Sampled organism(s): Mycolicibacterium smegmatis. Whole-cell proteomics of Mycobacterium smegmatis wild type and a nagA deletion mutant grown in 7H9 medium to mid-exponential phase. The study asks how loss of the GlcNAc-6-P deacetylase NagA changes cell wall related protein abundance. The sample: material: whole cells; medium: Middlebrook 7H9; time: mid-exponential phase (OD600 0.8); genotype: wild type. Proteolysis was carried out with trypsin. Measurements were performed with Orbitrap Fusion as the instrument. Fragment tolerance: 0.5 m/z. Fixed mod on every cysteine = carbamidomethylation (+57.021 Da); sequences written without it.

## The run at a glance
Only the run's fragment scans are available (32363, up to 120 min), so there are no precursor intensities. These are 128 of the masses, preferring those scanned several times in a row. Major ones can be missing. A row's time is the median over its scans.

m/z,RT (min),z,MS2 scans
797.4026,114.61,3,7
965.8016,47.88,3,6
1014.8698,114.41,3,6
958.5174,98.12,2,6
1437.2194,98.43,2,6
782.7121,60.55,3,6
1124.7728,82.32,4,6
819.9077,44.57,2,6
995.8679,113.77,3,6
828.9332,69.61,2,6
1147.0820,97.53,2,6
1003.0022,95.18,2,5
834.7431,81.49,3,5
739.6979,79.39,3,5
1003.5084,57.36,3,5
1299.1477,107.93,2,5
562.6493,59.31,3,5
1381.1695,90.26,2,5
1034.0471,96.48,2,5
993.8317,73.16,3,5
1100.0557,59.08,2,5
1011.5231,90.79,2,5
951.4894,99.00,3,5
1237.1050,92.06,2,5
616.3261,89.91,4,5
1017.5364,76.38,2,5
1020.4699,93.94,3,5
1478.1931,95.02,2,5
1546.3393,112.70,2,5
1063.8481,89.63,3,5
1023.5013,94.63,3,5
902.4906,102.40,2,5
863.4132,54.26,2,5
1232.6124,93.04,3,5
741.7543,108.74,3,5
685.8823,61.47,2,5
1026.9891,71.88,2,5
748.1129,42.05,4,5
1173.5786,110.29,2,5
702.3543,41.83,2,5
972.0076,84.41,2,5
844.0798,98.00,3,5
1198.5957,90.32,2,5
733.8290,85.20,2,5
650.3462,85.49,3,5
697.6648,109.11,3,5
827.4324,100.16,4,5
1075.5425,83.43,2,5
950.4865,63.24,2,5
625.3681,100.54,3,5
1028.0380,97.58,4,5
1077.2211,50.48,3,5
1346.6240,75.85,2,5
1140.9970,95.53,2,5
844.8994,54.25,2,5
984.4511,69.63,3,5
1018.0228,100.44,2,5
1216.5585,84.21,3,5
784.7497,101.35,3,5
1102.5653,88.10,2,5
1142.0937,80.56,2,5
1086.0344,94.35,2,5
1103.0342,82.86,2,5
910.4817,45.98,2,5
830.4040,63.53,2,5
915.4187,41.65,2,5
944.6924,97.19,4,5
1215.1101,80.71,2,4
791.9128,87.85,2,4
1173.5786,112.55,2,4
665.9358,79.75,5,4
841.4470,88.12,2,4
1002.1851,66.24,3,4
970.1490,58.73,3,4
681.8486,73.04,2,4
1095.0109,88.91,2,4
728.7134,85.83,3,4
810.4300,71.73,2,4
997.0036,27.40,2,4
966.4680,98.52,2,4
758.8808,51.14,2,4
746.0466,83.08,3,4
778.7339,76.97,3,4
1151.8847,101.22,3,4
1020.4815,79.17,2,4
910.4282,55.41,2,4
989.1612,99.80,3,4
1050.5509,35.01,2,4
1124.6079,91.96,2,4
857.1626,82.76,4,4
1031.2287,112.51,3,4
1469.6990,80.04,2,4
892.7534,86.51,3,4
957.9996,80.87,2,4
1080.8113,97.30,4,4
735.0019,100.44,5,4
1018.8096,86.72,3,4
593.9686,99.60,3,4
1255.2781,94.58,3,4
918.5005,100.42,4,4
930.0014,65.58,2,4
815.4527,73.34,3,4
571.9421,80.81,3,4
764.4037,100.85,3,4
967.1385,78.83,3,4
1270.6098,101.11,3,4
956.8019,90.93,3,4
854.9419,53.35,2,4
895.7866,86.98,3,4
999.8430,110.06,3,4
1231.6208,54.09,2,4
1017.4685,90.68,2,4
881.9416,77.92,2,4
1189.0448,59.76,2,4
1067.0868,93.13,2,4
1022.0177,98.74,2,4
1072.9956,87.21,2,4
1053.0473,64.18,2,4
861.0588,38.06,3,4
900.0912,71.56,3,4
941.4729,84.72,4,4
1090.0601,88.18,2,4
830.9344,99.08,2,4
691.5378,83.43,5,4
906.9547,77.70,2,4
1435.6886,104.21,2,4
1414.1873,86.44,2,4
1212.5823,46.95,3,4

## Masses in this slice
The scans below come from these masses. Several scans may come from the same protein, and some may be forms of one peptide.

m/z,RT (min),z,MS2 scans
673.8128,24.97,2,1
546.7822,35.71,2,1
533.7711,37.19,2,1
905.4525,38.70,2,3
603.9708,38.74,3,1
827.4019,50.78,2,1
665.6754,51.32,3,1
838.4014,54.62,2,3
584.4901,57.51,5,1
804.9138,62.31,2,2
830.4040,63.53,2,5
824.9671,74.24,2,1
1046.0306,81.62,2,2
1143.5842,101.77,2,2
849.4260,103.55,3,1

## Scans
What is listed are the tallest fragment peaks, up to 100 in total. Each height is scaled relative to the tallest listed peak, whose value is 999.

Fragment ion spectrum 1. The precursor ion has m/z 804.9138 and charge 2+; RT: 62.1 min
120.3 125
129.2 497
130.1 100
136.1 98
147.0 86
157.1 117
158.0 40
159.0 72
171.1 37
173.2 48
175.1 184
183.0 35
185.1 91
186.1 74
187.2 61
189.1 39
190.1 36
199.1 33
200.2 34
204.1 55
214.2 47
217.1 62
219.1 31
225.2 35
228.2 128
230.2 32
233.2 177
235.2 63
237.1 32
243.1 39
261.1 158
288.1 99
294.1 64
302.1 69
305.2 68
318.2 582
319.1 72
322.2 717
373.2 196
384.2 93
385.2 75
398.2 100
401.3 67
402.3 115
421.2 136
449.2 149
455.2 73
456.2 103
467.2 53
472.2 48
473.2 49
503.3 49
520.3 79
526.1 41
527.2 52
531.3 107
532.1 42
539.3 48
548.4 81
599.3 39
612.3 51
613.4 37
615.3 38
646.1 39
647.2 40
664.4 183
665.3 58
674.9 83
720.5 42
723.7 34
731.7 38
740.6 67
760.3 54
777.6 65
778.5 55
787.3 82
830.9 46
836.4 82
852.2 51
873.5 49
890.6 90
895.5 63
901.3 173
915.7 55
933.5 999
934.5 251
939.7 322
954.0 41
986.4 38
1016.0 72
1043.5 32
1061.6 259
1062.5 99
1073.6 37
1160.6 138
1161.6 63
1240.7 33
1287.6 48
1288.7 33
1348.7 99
Fragment annotation: 175.1 y1 +R; 322.2 y2 +F; 664.4 y5 +QVD; 836.4 y7 +GD; 933.5 y8 +P; 467.2 y8++; 1061.6 y9 +K; 1160.6 y10 +V; 1348.7 y12 +GM; 674.9 y12++; 261.1 b2 +FL; 318.2 b3 +G; 449.2 b4 +M; 548.4 b5 +V; 1073.6 b10; 1287.6 b12 +VD; 157.1 y1-H2O; 305.2 y2-NH3; 1043.5 y9-H2O; 243.1 b2-H2O; 233.2 a2; 421.2 a4; 520.3 a5; 531.3 y9++ or b5-NH3; 665.3 y5 isotope; 934.5 y8 isotope; 1062.5 y9 isotope; 1161.6 y10 isotope; 1288.7 b12 isotope
What it could be:
* FLGMVKPGDQVDFR - very high

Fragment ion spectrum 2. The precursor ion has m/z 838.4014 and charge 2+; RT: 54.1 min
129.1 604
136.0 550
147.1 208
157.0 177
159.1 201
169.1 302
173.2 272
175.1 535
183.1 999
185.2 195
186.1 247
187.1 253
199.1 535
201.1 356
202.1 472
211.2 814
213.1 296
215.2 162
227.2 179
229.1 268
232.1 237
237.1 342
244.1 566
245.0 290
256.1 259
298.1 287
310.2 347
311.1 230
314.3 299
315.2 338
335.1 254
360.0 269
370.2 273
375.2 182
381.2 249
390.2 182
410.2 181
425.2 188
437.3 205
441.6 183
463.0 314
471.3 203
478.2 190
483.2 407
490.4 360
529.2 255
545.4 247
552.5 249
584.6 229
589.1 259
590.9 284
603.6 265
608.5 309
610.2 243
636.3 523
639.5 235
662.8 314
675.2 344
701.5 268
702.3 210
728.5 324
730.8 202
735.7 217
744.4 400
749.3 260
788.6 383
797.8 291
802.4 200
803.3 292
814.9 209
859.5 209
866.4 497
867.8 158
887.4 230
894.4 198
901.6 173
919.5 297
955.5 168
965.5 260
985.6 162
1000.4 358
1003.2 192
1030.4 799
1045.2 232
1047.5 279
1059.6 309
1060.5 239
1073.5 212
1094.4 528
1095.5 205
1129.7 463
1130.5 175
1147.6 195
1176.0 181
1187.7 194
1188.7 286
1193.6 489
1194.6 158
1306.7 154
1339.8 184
Fragment annotation: 175.1 y1 +R; 636.3 y6; 866.4 y8 +DD; 965.5 y9 +V; 1094.4 y10 +E; 1193.6 y11 +V; 1306.7 y12 +I; 202.1 b3 +SGG; 370.2 b5 +AP; 483.2 b6 +I; 157.0 y1-H2O; 375.2 y3-H2O; 1095.5 y10 isotope; 1194.6 y11 isotope
What it could be:
* SGGAPIVEVDDAATAM[Oxidation]R - high

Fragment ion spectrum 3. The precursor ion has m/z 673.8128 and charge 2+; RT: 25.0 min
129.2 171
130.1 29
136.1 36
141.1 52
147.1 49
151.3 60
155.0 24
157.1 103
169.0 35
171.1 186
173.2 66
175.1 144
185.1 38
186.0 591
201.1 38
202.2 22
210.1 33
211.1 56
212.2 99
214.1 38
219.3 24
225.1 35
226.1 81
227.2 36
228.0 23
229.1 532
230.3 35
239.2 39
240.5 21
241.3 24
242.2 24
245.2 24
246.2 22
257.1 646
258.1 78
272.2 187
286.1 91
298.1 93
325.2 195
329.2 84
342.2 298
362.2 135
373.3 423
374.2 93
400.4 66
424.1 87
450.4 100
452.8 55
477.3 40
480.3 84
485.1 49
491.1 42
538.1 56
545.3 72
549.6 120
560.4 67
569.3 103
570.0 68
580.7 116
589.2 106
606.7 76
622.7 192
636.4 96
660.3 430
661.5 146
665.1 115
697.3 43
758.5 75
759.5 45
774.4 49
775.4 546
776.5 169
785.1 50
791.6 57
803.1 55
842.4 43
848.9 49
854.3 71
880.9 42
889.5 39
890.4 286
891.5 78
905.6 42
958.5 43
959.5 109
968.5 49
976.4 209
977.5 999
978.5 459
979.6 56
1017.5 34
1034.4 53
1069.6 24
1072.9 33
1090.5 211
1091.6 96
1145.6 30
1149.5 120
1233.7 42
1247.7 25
Fragment annotation: 175.1 y1 +R; 272.2 y2 +P; 373.3 y3 +T; 589.2 y5 +TD; 660.3 y6 +A; 775.4 y7 +N[Deamidated]; 890.4 y8 +D; 977.5 y9 +S; 1090.5 y10 +I; 129.2 b2 +AG; 186.0 b3 +G; 257.1 b4 +A; 157.1 y1-H2O; 959.5 y9-H2O; 480.3 y9-H2O++; 239.2 b4-H2O; 842.4 b10-NH3; 229.1 a4; 342.2 a5; 665.1 p-H2O++; 374.2 y3 isotope; 661.5 y6 isotope; 776.5 y7 isotope; 891.5 y8 isotope; 978.5 y9 isotope; 1091.6 y10 isotope
What it could be:
* AGGAISDN[Deamidated]ATDTPR - very high

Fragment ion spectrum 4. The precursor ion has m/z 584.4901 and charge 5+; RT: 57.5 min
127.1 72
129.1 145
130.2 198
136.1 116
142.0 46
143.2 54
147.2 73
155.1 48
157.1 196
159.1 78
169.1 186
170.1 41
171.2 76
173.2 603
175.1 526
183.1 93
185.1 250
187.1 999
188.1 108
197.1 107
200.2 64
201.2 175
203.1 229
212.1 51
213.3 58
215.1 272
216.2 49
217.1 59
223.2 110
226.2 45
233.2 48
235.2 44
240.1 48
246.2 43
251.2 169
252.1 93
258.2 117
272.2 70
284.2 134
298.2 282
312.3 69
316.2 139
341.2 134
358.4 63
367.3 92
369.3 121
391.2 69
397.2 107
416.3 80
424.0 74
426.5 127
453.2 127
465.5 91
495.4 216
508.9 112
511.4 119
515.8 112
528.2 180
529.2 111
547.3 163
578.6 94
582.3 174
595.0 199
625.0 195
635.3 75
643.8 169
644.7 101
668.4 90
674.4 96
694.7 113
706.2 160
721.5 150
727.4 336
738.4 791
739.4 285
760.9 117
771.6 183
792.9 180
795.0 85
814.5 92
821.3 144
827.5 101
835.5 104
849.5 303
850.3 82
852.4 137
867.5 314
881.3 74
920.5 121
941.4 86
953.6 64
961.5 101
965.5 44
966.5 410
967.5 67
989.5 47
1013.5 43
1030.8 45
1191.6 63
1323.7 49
Fragment annotation: 175.1 y1 +R; 391.2 y3 +TD; 528.2 y4 +H; 738.4 y6 +PI; 852.4 y7 +N; 989.5 y8 +H; 495.4 y8++; 625.0 y11++ +SGD; 674.4 y12++ +V; 881.3 y16++; 727.4 y19+++ +DM[Oxidation]R; 215.1 b2 +DV; 316.2 b3 +T; 965.5 b19++; 157.1 y1-H2O; 197.1 b2-H2O; 298.2 b3-H2O; 397.2 b4-H2O; 187.1 a2
What it could be:
* DVTVGAPVDM[Oxidation]RPFAVVSGDHNPIHTDR - very high

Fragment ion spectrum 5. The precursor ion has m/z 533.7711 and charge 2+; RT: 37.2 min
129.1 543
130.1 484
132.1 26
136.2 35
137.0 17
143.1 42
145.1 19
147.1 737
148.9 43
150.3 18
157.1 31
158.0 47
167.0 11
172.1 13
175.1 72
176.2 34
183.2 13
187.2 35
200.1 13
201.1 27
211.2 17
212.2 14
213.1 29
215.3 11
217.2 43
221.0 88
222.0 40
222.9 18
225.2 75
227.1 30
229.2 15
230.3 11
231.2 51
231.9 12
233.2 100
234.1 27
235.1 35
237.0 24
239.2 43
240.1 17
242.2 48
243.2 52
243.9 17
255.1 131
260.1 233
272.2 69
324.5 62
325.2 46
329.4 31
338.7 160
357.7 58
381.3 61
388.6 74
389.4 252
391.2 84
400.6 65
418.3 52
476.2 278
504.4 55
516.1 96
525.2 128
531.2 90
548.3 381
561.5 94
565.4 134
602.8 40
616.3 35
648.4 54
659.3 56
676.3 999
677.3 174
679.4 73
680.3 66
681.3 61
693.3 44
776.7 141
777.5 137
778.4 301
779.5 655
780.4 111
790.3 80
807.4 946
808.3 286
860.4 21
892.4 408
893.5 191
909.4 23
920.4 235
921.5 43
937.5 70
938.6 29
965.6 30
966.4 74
Fragment annotation: 147.1 y1 +K; 648.4 y5; 476.2 y7++ +RF; 272.2 b2 +DR; 548.3 b4 +FE; 676.3 b5 +Q; 338.7 b5++; 807.4 b6 +M; 920.4 b7 +L; 129.1 y1-H2O; 242.2 y2-H2O; 243.2 y2-NH3; 778.4 y6-NH3; 389.4 y6-H2O++; 255.1 b2-NH3; 531.2 b4-NH3; 659.3 b5-NH3; 790.3 b6-NH3; 260.1 y2 or y4++; 391.2 y3 or a3; 677.3 b5 isotope; 808.3 b6 isotope; 921.5 b7 isotope
What it could be:
* DRFEQMLK - very high

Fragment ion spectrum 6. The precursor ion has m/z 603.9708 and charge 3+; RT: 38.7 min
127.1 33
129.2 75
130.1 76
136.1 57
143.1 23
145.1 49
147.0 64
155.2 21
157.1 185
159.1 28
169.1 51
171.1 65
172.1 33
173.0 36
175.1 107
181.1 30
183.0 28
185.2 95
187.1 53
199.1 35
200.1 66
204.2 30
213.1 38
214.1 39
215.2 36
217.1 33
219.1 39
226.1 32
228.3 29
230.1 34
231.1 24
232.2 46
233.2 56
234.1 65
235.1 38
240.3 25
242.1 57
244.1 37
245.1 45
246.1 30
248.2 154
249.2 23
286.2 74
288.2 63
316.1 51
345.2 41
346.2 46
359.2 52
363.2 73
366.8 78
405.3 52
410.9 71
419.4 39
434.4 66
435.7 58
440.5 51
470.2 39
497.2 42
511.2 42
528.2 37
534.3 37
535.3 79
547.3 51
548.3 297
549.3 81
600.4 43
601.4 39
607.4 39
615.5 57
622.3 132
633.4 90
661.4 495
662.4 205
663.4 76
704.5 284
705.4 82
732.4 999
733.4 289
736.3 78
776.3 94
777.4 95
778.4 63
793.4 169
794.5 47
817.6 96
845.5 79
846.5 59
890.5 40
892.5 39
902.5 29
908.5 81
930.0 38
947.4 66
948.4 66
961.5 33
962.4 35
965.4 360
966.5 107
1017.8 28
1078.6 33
Fragment annotation: 248.2 y2 +TK; 363.2 y3 +D; 535.3 y5 +TA; 622.3 y6 +S; 736.3 y7 +N; 793.4 y8 +G; 908.5 y9 +D; 965.4 y10 +G; 1078.6 y11 +I; 419.4 b3 +RYV; 548.3 b4 +E; 661.4 b5 +L; 732.4 b6 +A; 845.5 b7 +I; 902.5 b8 +G; 345.2 y3-H2O; 346.2 y3-NH3; 633.4 a5; 704.5 a6; 817.6 a7; 136.1 immonium Y; 549.3 b4 isotope; 662.4 b5 isotope; 733.4 b6 isotope; 794.5 y8 isotope; 966.5 y10 isotope
What it could be:
* RYVELAIGDGNSTADTK - very high

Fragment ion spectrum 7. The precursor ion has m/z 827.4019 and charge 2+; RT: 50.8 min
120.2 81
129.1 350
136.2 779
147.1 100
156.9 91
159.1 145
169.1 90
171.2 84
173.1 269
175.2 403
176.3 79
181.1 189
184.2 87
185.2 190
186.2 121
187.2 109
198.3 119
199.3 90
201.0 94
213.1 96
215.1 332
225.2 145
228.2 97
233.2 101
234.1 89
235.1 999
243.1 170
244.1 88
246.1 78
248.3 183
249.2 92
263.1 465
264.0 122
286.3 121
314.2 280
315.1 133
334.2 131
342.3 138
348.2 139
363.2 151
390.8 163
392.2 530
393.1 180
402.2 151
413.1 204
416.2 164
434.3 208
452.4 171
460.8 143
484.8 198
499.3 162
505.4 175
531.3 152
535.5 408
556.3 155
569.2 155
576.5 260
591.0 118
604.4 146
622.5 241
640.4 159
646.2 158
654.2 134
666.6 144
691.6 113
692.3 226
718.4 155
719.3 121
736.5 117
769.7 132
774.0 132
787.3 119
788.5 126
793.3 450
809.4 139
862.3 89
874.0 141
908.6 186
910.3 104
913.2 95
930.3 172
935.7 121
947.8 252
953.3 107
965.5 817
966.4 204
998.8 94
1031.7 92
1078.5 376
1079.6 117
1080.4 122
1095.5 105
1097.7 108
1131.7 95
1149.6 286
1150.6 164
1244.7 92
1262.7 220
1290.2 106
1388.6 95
Relative to scan 6, the neutral mass is about 156.10 Da lighter. Recurring here: that scan's y3, y5, y6, y7, y8, y9, y10 and y11. Moved by the same mass: scan 6's b3 to 263.1 (b2 here), b4 to 392.2 (b3 here), b5 to 505.4 (b4 here), b6 to 576.5 (b5 here).
Fragment annotation: 147.1 y1 +K; 248.3 y2 +T; 363.2 y3 +D; 434.3 y4 +A; 535.5 y5 +T; 622.5 y6 +S; 736.5 y7 +N; 793.3 y8 +G; 908.6 y9 +D; 965.5 y10 +G; 1078.5 y11 +I; 1149.6 y12 +A; 1262.7 y13 +L; 263.1 b2 +YV; 392.2 b3 +E; 505.4 b4 +L; 576.5 b5 +A; 129.1 y1-H2O; 416.2 y4-H2O; 1244.7 y13-H2O; 246.1 b2-NH3; 1388.6 b14-H2O; 235.1 a2; 718.4 y7-H2O or a7; 393.1 b3 isotope; 966.4 y10 isotope; 1079.6 y11 isotope; 1150.6 y12 isotope
What it could be:
* YVELAIGDGNSTADTK - very high

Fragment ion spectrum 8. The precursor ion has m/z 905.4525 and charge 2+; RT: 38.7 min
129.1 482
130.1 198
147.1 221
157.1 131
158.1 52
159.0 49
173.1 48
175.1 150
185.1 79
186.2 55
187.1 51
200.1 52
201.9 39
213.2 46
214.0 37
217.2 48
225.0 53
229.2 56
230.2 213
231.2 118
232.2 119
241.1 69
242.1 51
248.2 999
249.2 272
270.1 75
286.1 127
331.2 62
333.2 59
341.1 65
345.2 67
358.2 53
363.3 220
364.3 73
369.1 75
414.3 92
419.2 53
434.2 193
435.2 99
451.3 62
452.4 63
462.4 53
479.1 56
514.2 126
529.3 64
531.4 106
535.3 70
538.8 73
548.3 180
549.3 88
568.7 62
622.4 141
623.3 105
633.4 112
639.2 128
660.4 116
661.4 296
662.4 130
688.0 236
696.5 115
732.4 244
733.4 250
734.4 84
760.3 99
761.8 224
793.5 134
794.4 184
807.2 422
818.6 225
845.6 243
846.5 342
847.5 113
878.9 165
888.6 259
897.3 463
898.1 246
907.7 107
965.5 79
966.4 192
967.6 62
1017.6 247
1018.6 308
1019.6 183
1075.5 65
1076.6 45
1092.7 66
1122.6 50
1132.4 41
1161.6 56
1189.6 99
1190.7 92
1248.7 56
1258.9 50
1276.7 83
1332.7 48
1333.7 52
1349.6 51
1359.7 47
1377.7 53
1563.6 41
The same neutral mass as scan 6, at another charge and at about the same time. Shared peaks include scan 6's b6, b7, y2, y3, y5, y6, y8 and y10.
Fragment annotation: 147.1 y1 +K; 248.2 y2 +T; 363.3 y3 +D; 434.2 y4 +A; 535.3 y5 +T; 622.4 y6 +S; 793.5 y8 +GN; 965.5 y10 +GD; 696.5 y14++; 419.2 b3 +RYV; 548.3 b4 +E; 661.4 b5 +L; 732.4 b6 +A; 845.6 b7 +I; 1017.6 b9 +GD; 230.2 y2-H2O; 345.2 y3-H2O; 1132.4 y12-NH3; 818.6 y16-H2O++; 531.4 b4-NH3; 1359.7 b13-NH3; 129.1 a1; 633.4 a5; 364.3 y3 isotope; 549.3 b4 isotope; 662.4 b5 isotope
What it could be:
* RYVELAIGDGNSTADTK - very high

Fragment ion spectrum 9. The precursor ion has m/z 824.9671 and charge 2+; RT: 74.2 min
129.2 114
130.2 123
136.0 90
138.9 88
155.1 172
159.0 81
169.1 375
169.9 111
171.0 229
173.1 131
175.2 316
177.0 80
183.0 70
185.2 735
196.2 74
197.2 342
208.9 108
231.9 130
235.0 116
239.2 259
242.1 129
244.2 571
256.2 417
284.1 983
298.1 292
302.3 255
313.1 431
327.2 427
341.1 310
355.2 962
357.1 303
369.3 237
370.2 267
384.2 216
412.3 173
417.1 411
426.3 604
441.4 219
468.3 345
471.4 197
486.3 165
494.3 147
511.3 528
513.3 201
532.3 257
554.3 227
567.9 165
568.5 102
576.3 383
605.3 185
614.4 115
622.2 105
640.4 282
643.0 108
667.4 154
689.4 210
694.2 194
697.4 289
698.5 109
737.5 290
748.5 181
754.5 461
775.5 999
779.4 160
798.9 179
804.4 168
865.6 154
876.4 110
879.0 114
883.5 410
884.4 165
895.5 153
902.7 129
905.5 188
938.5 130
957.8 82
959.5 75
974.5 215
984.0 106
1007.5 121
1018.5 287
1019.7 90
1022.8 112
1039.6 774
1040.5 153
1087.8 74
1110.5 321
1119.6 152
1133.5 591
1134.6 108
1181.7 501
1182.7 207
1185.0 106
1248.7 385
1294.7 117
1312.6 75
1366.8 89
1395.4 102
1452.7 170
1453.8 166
Fragment annotation: 244.2 y2 +PK; 357.1 y3 +L; 471.4 y4 +N; 697.4 y6 +PE; 754.5 y7 +G; 883.5 y8 +E; 1039.6 y10 +GV; 1110.5 y11 +A; 1181.7 y12 +A; 1294.7 y13 +I; 171.0 b2 +AV; 284.1 b3 +L; 355.2 b4 +A; 468.3 b5 +I; 667.4 b8 +AAG; 895.5 b10 +VE; 748.5 b9-H2O; 256.2 a3; 327.2 a4; 698.5 y6 isotope; 884.4 y8 isotope; 1040.5 y10 isotope; 1182.7 y12 isotope
What it could be:
* AVLAIAAGVEGPENLPK - very high

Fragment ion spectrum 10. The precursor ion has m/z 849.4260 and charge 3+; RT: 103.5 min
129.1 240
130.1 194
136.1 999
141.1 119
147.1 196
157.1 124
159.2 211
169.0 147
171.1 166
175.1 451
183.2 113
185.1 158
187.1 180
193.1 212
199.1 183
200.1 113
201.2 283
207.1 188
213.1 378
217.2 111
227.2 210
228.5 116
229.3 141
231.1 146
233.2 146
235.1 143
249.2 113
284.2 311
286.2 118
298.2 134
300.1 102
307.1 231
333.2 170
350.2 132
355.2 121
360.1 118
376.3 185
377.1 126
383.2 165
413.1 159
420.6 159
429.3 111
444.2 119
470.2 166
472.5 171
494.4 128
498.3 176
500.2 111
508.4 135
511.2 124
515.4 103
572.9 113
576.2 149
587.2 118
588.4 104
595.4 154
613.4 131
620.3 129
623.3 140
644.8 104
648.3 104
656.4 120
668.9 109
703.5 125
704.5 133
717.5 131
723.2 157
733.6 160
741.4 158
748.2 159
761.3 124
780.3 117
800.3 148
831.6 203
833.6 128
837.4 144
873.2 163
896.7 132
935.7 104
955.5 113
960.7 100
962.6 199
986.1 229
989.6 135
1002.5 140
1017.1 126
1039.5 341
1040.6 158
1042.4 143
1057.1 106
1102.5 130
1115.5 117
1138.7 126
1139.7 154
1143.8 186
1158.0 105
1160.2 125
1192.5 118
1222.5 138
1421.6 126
Fragment annotation: 147.1 y1 +K; 307.1 y2 +C; 648.3 y5 +VEL; 1039.5 y8 +PFF; 1138.7 y9 +V; 1421.6 y12 +PAD; 935.7 y16++; 986.1 y17++ +T; 1143.8 y20++ +DAE; 376.3 b3 +YPD; 576.2 b5 +AE; 129.1 y1-H2O; 233.2 a2; 136.1 immonium Y; 1040.6 y8 isotope
What it could be:
* YPDAETVVLHPADVPFFVELCK - very high

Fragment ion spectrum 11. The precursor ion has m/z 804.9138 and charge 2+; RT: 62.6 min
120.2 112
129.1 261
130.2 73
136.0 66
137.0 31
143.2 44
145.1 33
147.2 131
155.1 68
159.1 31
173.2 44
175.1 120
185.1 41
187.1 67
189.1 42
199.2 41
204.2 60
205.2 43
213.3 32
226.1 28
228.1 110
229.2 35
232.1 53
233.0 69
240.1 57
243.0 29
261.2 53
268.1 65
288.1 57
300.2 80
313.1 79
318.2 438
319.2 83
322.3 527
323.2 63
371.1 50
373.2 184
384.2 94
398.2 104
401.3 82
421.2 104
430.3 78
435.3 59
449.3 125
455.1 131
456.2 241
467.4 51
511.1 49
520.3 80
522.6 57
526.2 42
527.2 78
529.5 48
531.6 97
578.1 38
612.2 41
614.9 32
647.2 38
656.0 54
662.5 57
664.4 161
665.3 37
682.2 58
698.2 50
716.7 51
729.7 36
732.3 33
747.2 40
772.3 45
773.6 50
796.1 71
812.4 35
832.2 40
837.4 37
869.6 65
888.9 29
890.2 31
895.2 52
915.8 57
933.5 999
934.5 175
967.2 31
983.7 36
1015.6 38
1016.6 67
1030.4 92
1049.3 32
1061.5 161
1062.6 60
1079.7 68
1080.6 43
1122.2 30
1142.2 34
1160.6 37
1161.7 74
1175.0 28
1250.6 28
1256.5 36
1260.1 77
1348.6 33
The same precursor as scan 1. Shared peaks include scan 1's b4, y1, y2, y5, y8, y9, y10 and y12.
Fragment annotation: 175.1 y1 +R; 322.3 y2 +F; 664.4 y5 +QVD; 933.5 y8 +PGD; 1061.5 y9 +K; 531.6 y9++; 1160.6 y10 +V; 1348.6 y12 +GM; 261.2 b2 +FL; 318.2 b3 +G; 449.3 b4 +M; 773.6 b7 +VKP; 300.2 b3-H2O; 421.2 a4; 520.3 a5; 665.3 y5 isotope; 934.5 y8 isotope; 1062.6 y9 isotope
What it could be:
* FLGMVKPGDQVDFR - very high

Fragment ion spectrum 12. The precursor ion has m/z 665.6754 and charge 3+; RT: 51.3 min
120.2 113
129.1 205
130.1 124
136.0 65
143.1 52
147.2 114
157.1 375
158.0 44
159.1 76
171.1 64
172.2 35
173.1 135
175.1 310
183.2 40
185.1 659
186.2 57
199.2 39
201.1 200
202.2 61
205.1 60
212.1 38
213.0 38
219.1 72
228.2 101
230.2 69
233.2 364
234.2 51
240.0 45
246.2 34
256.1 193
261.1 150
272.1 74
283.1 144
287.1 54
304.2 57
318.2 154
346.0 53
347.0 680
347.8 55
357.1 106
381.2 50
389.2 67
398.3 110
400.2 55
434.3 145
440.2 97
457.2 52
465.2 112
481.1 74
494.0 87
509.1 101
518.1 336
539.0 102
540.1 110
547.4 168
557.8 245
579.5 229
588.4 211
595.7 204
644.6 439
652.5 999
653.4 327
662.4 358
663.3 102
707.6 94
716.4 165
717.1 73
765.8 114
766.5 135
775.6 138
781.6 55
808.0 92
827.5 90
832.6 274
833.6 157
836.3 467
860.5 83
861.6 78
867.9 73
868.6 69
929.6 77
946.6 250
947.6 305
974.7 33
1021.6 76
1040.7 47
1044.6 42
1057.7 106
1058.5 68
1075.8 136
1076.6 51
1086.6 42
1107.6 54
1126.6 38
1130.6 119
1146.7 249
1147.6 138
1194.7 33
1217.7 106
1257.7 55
Compared with scan 1, the neutral mass is about 386.19 Da heavier. Shared peaks include that scan's b2, b3 and y1. Shifted by that mass, divided by the ion's charge: that scan's y12++ to 867.9 (y15++ here).
Fragment annotation: 175.1 y1 +R; 389.2 y3 +VD; 518.1 y8++; 716.4 y12++; 765.8 y13++ +V; 867.9 y15++ +GM[Oxidation]; 261.1 b2 +FL; 318.2 b3 +G; 465.2 b4 +M[Oxidation]; 481.1 b9++; 157.1 y1-H2O; 272.1 y2-H2O; 707.6 y12-H2O++; 233.2 a2; 347.0 b6++ or y5++; 652.5 y11++ or b12++; 120.2 immonium F
What it could be:
* FLGM[Oxidation]VKPGDQVDFRVDR - very high

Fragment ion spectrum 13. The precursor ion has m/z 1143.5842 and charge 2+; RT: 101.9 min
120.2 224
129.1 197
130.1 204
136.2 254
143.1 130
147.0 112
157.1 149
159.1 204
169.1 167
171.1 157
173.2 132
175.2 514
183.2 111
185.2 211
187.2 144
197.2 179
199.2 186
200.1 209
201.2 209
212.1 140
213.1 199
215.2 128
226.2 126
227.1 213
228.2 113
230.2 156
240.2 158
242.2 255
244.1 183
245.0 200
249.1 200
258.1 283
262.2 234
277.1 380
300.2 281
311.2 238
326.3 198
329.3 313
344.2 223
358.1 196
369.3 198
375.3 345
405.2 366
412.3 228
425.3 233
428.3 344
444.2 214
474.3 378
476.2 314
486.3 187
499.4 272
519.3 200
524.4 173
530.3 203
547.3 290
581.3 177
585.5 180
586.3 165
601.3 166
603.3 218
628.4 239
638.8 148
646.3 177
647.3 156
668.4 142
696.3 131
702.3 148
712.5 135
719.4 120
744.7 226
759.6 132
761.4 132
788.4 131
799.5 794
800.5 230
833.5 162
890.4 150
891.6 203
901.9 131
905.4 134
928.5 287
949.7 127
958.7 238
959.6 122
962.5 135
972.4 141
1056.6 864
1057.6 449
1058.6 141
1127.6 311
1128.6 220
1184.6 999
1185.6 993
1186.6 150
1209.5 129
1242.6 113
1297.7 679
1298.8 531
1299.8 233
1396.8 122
Fragment annotation: 175.2 y1 +R; 262.2 y2 +S; 375.3 y3 +L; 474.3 y4 +V; 603.3 y5 +E; 702.3 y6 +V; 799.5 y7 +P; 928.5 y8 +E; 1056.6 y10 +GA; 1127.6 y11 +A; 1184.6 y12 +G; 1297.7 y13 +L; 1396.8 y14 +V; 277.1 b2 +FE; 405.2 b3 +Q; 476.2 b4 +A; 547.3 b5 +A; 646.3 b6 +V; 761.4 b7 +D; 890.4 b8 +E; 157.1 y1-H2O; 244.1 y2-H2O; 530.3 b5-NH3; 628.4 b6-H2O; 972.4 b9-NH3; 249.1 a2; 519.3 a5; 800.5 y7 isotope; 1057.6 y10 isotope; 1128.6 y11 isotope; 1298.8 y13 isotope
What it could be:
* FEQAAVDEVLGAGAEPVEVLSR - very high

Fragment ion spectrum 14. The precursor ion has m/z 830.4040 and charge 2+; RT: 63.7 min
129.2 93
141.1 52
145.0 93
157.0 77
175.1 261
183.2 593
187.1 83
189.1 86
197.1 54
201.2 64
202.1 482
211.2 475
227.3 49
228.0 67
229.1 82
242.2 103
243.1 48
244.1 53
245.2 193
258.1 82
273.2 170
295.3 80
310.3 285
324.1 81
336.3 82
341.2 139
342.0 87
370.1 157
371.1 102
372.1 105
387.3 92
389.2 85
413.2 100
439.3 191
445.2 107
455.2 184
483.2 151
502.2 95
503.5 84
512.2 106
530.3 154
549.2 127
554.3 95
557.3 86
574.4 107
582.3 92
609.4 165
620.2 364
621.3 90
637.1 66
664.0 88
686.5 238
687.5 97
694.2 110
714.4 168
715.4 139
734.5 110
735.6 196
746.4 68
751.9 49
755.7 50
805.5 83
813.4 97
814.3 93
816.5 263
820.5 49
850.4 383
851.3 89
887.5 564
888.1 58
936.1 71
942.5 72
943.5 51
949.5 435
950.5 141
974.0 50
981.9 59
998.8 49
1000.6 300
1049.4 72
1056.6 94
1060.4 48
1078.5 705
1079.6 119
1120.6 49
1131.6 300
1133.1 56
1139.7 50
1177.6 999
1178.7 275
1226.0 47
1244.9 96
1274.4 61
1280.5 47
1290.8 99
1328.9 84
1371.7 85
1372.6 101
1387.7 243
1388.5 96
Relative to scan 2, this peptide measures about 15.99 Da lighter. Recurring here: that scan's b3, b5, b6 and y1. Shifted by that mass: that scan's y6 to 620.2, y8 to 850.4, y9 to 949.5, y10 to 1078.5, y11 to 1177.6.
Fragment annotation: 175.1 y1 +R; 549.2 y5; 620.2 y6 +A; 850.4 y8 +DD; 949.5 y9 +V; 1078.5 y10 +E; 1177.6 y11 +V; 1290.8 y12 +I; 1387.7 y13 +P; 145.0 b2 +SG; 202.1 b3 +G; 273.2 b4 +A; 370.1 b5 +P; 483.2 b6 +I; 582.3 b7 +V; 1060.4 y10-H2O; 245.2 a4; 455.2 a6; 554.3 a7; 621.3 y6 isotope; 851.3 y8 isotope; 950.5 y9 isotope; 1079.6 y10 isotope; 1178.7 y11 isotope; 1388.5 y13 isotope
What it could be:
* SGGAPIVEVDDAATAMR - very high

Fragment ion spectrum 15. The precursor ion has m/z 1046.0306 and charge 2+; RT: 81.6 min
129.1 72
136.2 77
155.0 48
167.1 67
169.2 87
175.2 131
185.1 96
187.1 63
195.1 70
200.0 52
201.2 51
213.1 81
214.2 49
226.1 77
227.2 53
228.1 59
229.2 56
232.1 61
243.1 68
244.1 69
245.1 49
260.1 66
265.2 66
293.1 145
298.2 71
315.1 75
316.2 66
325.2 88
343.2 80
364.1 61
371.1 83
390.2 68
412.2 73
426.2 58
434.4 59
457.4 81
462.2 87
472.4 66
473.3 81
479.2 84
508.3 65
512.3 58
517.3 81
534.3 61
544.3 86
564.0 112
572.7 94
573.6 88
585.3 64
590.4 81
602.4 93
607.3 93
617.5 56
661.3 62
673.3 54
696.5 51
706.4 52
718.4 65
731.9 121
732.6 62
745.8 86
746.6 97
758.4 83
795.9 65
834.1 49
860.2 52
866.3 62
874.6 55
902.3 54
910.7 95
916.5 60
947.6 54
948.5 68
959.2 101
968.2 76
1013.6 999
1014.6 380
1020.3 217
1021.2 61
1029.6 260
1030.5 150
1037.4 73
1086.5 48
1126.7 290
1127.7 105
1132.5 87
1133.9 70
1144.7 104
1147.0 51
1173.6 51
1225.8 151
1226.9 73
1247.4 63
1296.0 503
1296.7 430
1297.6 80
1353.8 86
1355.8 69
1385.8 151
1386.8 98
Fragment annotation: 175.2 y1 +R; 517.3 y5; 758.4 y8 +AAV; 916.5 y10 +GT; 1013.6 y11 +P; 1126.7 y12 +I; 564.0 y12++; 1225.8 y13 +V; 1385.8 y14 +C; 293.1 b2 +YE; 364.1 b3 +A; 479.2 b4 +D; 607.3 b5 +Q; 706.4 b6 +V; 866.3 b7 +C; 462.2 b4-NH3; 948.5 b8-NH3; 265.2 a2; 1014.6 y11 isotope; 1127.7 y12 isotope; 1226.9 y13 isotope; 1386.8 y14 isotope
What it could be:
* YEADQVCVIPGTAAVAGITR - very high

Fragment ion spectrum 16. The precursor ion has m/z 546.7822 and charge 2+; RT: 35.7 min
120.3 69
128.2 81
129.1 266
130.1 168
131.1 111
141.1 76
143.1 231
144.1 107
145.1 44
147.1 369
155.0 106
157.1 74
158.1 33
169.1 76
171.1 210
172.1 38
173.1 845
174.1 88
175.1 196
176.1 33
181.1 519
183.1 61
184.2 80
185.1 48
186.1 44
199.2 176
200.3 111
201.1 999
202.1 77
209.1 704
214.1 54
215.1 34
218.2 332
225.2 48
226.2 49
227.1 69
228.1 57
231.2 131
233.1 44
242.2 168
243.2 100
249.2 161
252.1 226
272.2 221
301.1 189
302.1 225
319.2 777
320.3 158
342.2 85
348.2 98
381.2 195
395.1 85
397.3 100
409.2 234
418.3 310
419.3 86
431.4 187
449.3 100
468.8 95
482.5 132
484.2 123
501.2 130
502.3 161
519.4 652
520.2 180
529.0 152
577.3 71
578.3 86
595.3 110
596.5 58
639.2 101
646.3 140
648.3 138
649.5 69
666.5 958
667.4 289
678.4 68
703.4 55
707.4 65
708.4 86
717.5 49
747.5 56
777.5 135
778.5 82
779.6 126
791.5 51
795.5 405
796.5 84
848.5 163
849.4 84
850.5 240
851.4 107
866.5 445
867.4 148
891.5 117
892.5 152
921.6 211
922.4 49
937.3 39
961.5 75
Fragment annotation: 147.1 y1 +K; 218.2 y2 +A; 319.2 y3 +T; 418.3 y4 +V; 519.4 y5 +T; 666.5 y6 +F; 795.5 y7 +E; 866.5 y8 +A; 482.5 y9++ +P; 227.1 b2 +EP; 129.1 y1-H2O; 201.1 y2-NH3; 502.3 y5-NH3; 777.5 y7-H2O; 848.5 y8-H2O; 209.1 b2-H2O; 409.2 b4-H2O; 199.2 a2; 120.3 immonium F; 419.3 y4 isotope; 520.2 y5 isotope; 667.4 y6 isotope; 778.5 y7-H2O isotope; 796.5 y7 isotope; 849.4 y8-H2O isotope; 867.4 y8 isotope
What it could be:
* EPAEFTVTAK - very high

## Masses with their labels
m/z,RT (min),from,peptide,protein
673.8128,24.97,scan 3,AGGAISDN[Deamidated]ATDTPR,Fatty acid synthase (I7GCU8)
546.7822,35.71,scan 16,EPAEFTVTAK,Fatty acid synthase (I7GCU8)
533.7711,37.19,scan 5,DRFEQMLK,Fatty acid synthase (I7GCU8)
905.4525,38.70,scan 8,RYVELAIGDGNSTADTK,Fatty acid synthase (I7GCU8)
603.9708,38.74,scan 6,RYVELAIGDGNSTADTK,Fatty acid synthase (I7GCU8)
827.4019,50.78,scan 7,YVELAIGDGNSTADTK,Fatty acid synthase (I7GCU8)
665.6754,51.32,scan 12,FLGM[Oxidation]VKPGDQVDFRVDR,Fatty acid synthase (I7GCU8)
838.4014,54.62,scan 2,SGGAPIVEVDDAATAM[Oxidation]R,Fatty acid synthase (I7GCU8)
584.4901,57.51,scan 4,DVTVGAPVDM[Oxidation]RPFAVVSGDHNPIHTDR,Fatty acid synthase (I7GCU8)
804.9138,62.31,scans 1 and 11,FLGMVKPGDQVDFR,Fatty acid synthase (I7GCU8)
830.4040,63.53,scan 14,SGGAPIVEVDDAATAMR,Fatty acid synthase (I7GCU8)
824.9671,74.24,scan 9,AVLAIAAGVEGPENLPK,Fatty acid synthase (I7GCU8)
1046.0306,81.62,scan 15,YEADQVCVIPGTAAVAGITR,Fatty acid synthase (I7GCU8)
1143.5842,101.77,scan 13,FEQAAVDEVLGAGAEPVEVLSR,Fatty acid synthase (I7GCU8)
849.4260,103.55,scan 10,YPDAETVVLHPADVPFFVELCK,Fatty acid synthase (I7GCU8)

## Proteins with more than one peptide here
- Scans 1, 2, 3, 4, 5, 6, 7, 8, 9, 10, 11, 12, 13, 14, 15 and 16: 13 peptides of Fatty acid synthase (MSMEI_4637, I7GCU8). These scans cover residues 752-768, 781-788, 830-851, 884-903, 915-936, 1027-1060, 1148-1157, 1209-1222, 1227-1253 and 1299-1315 of its 3089 residues.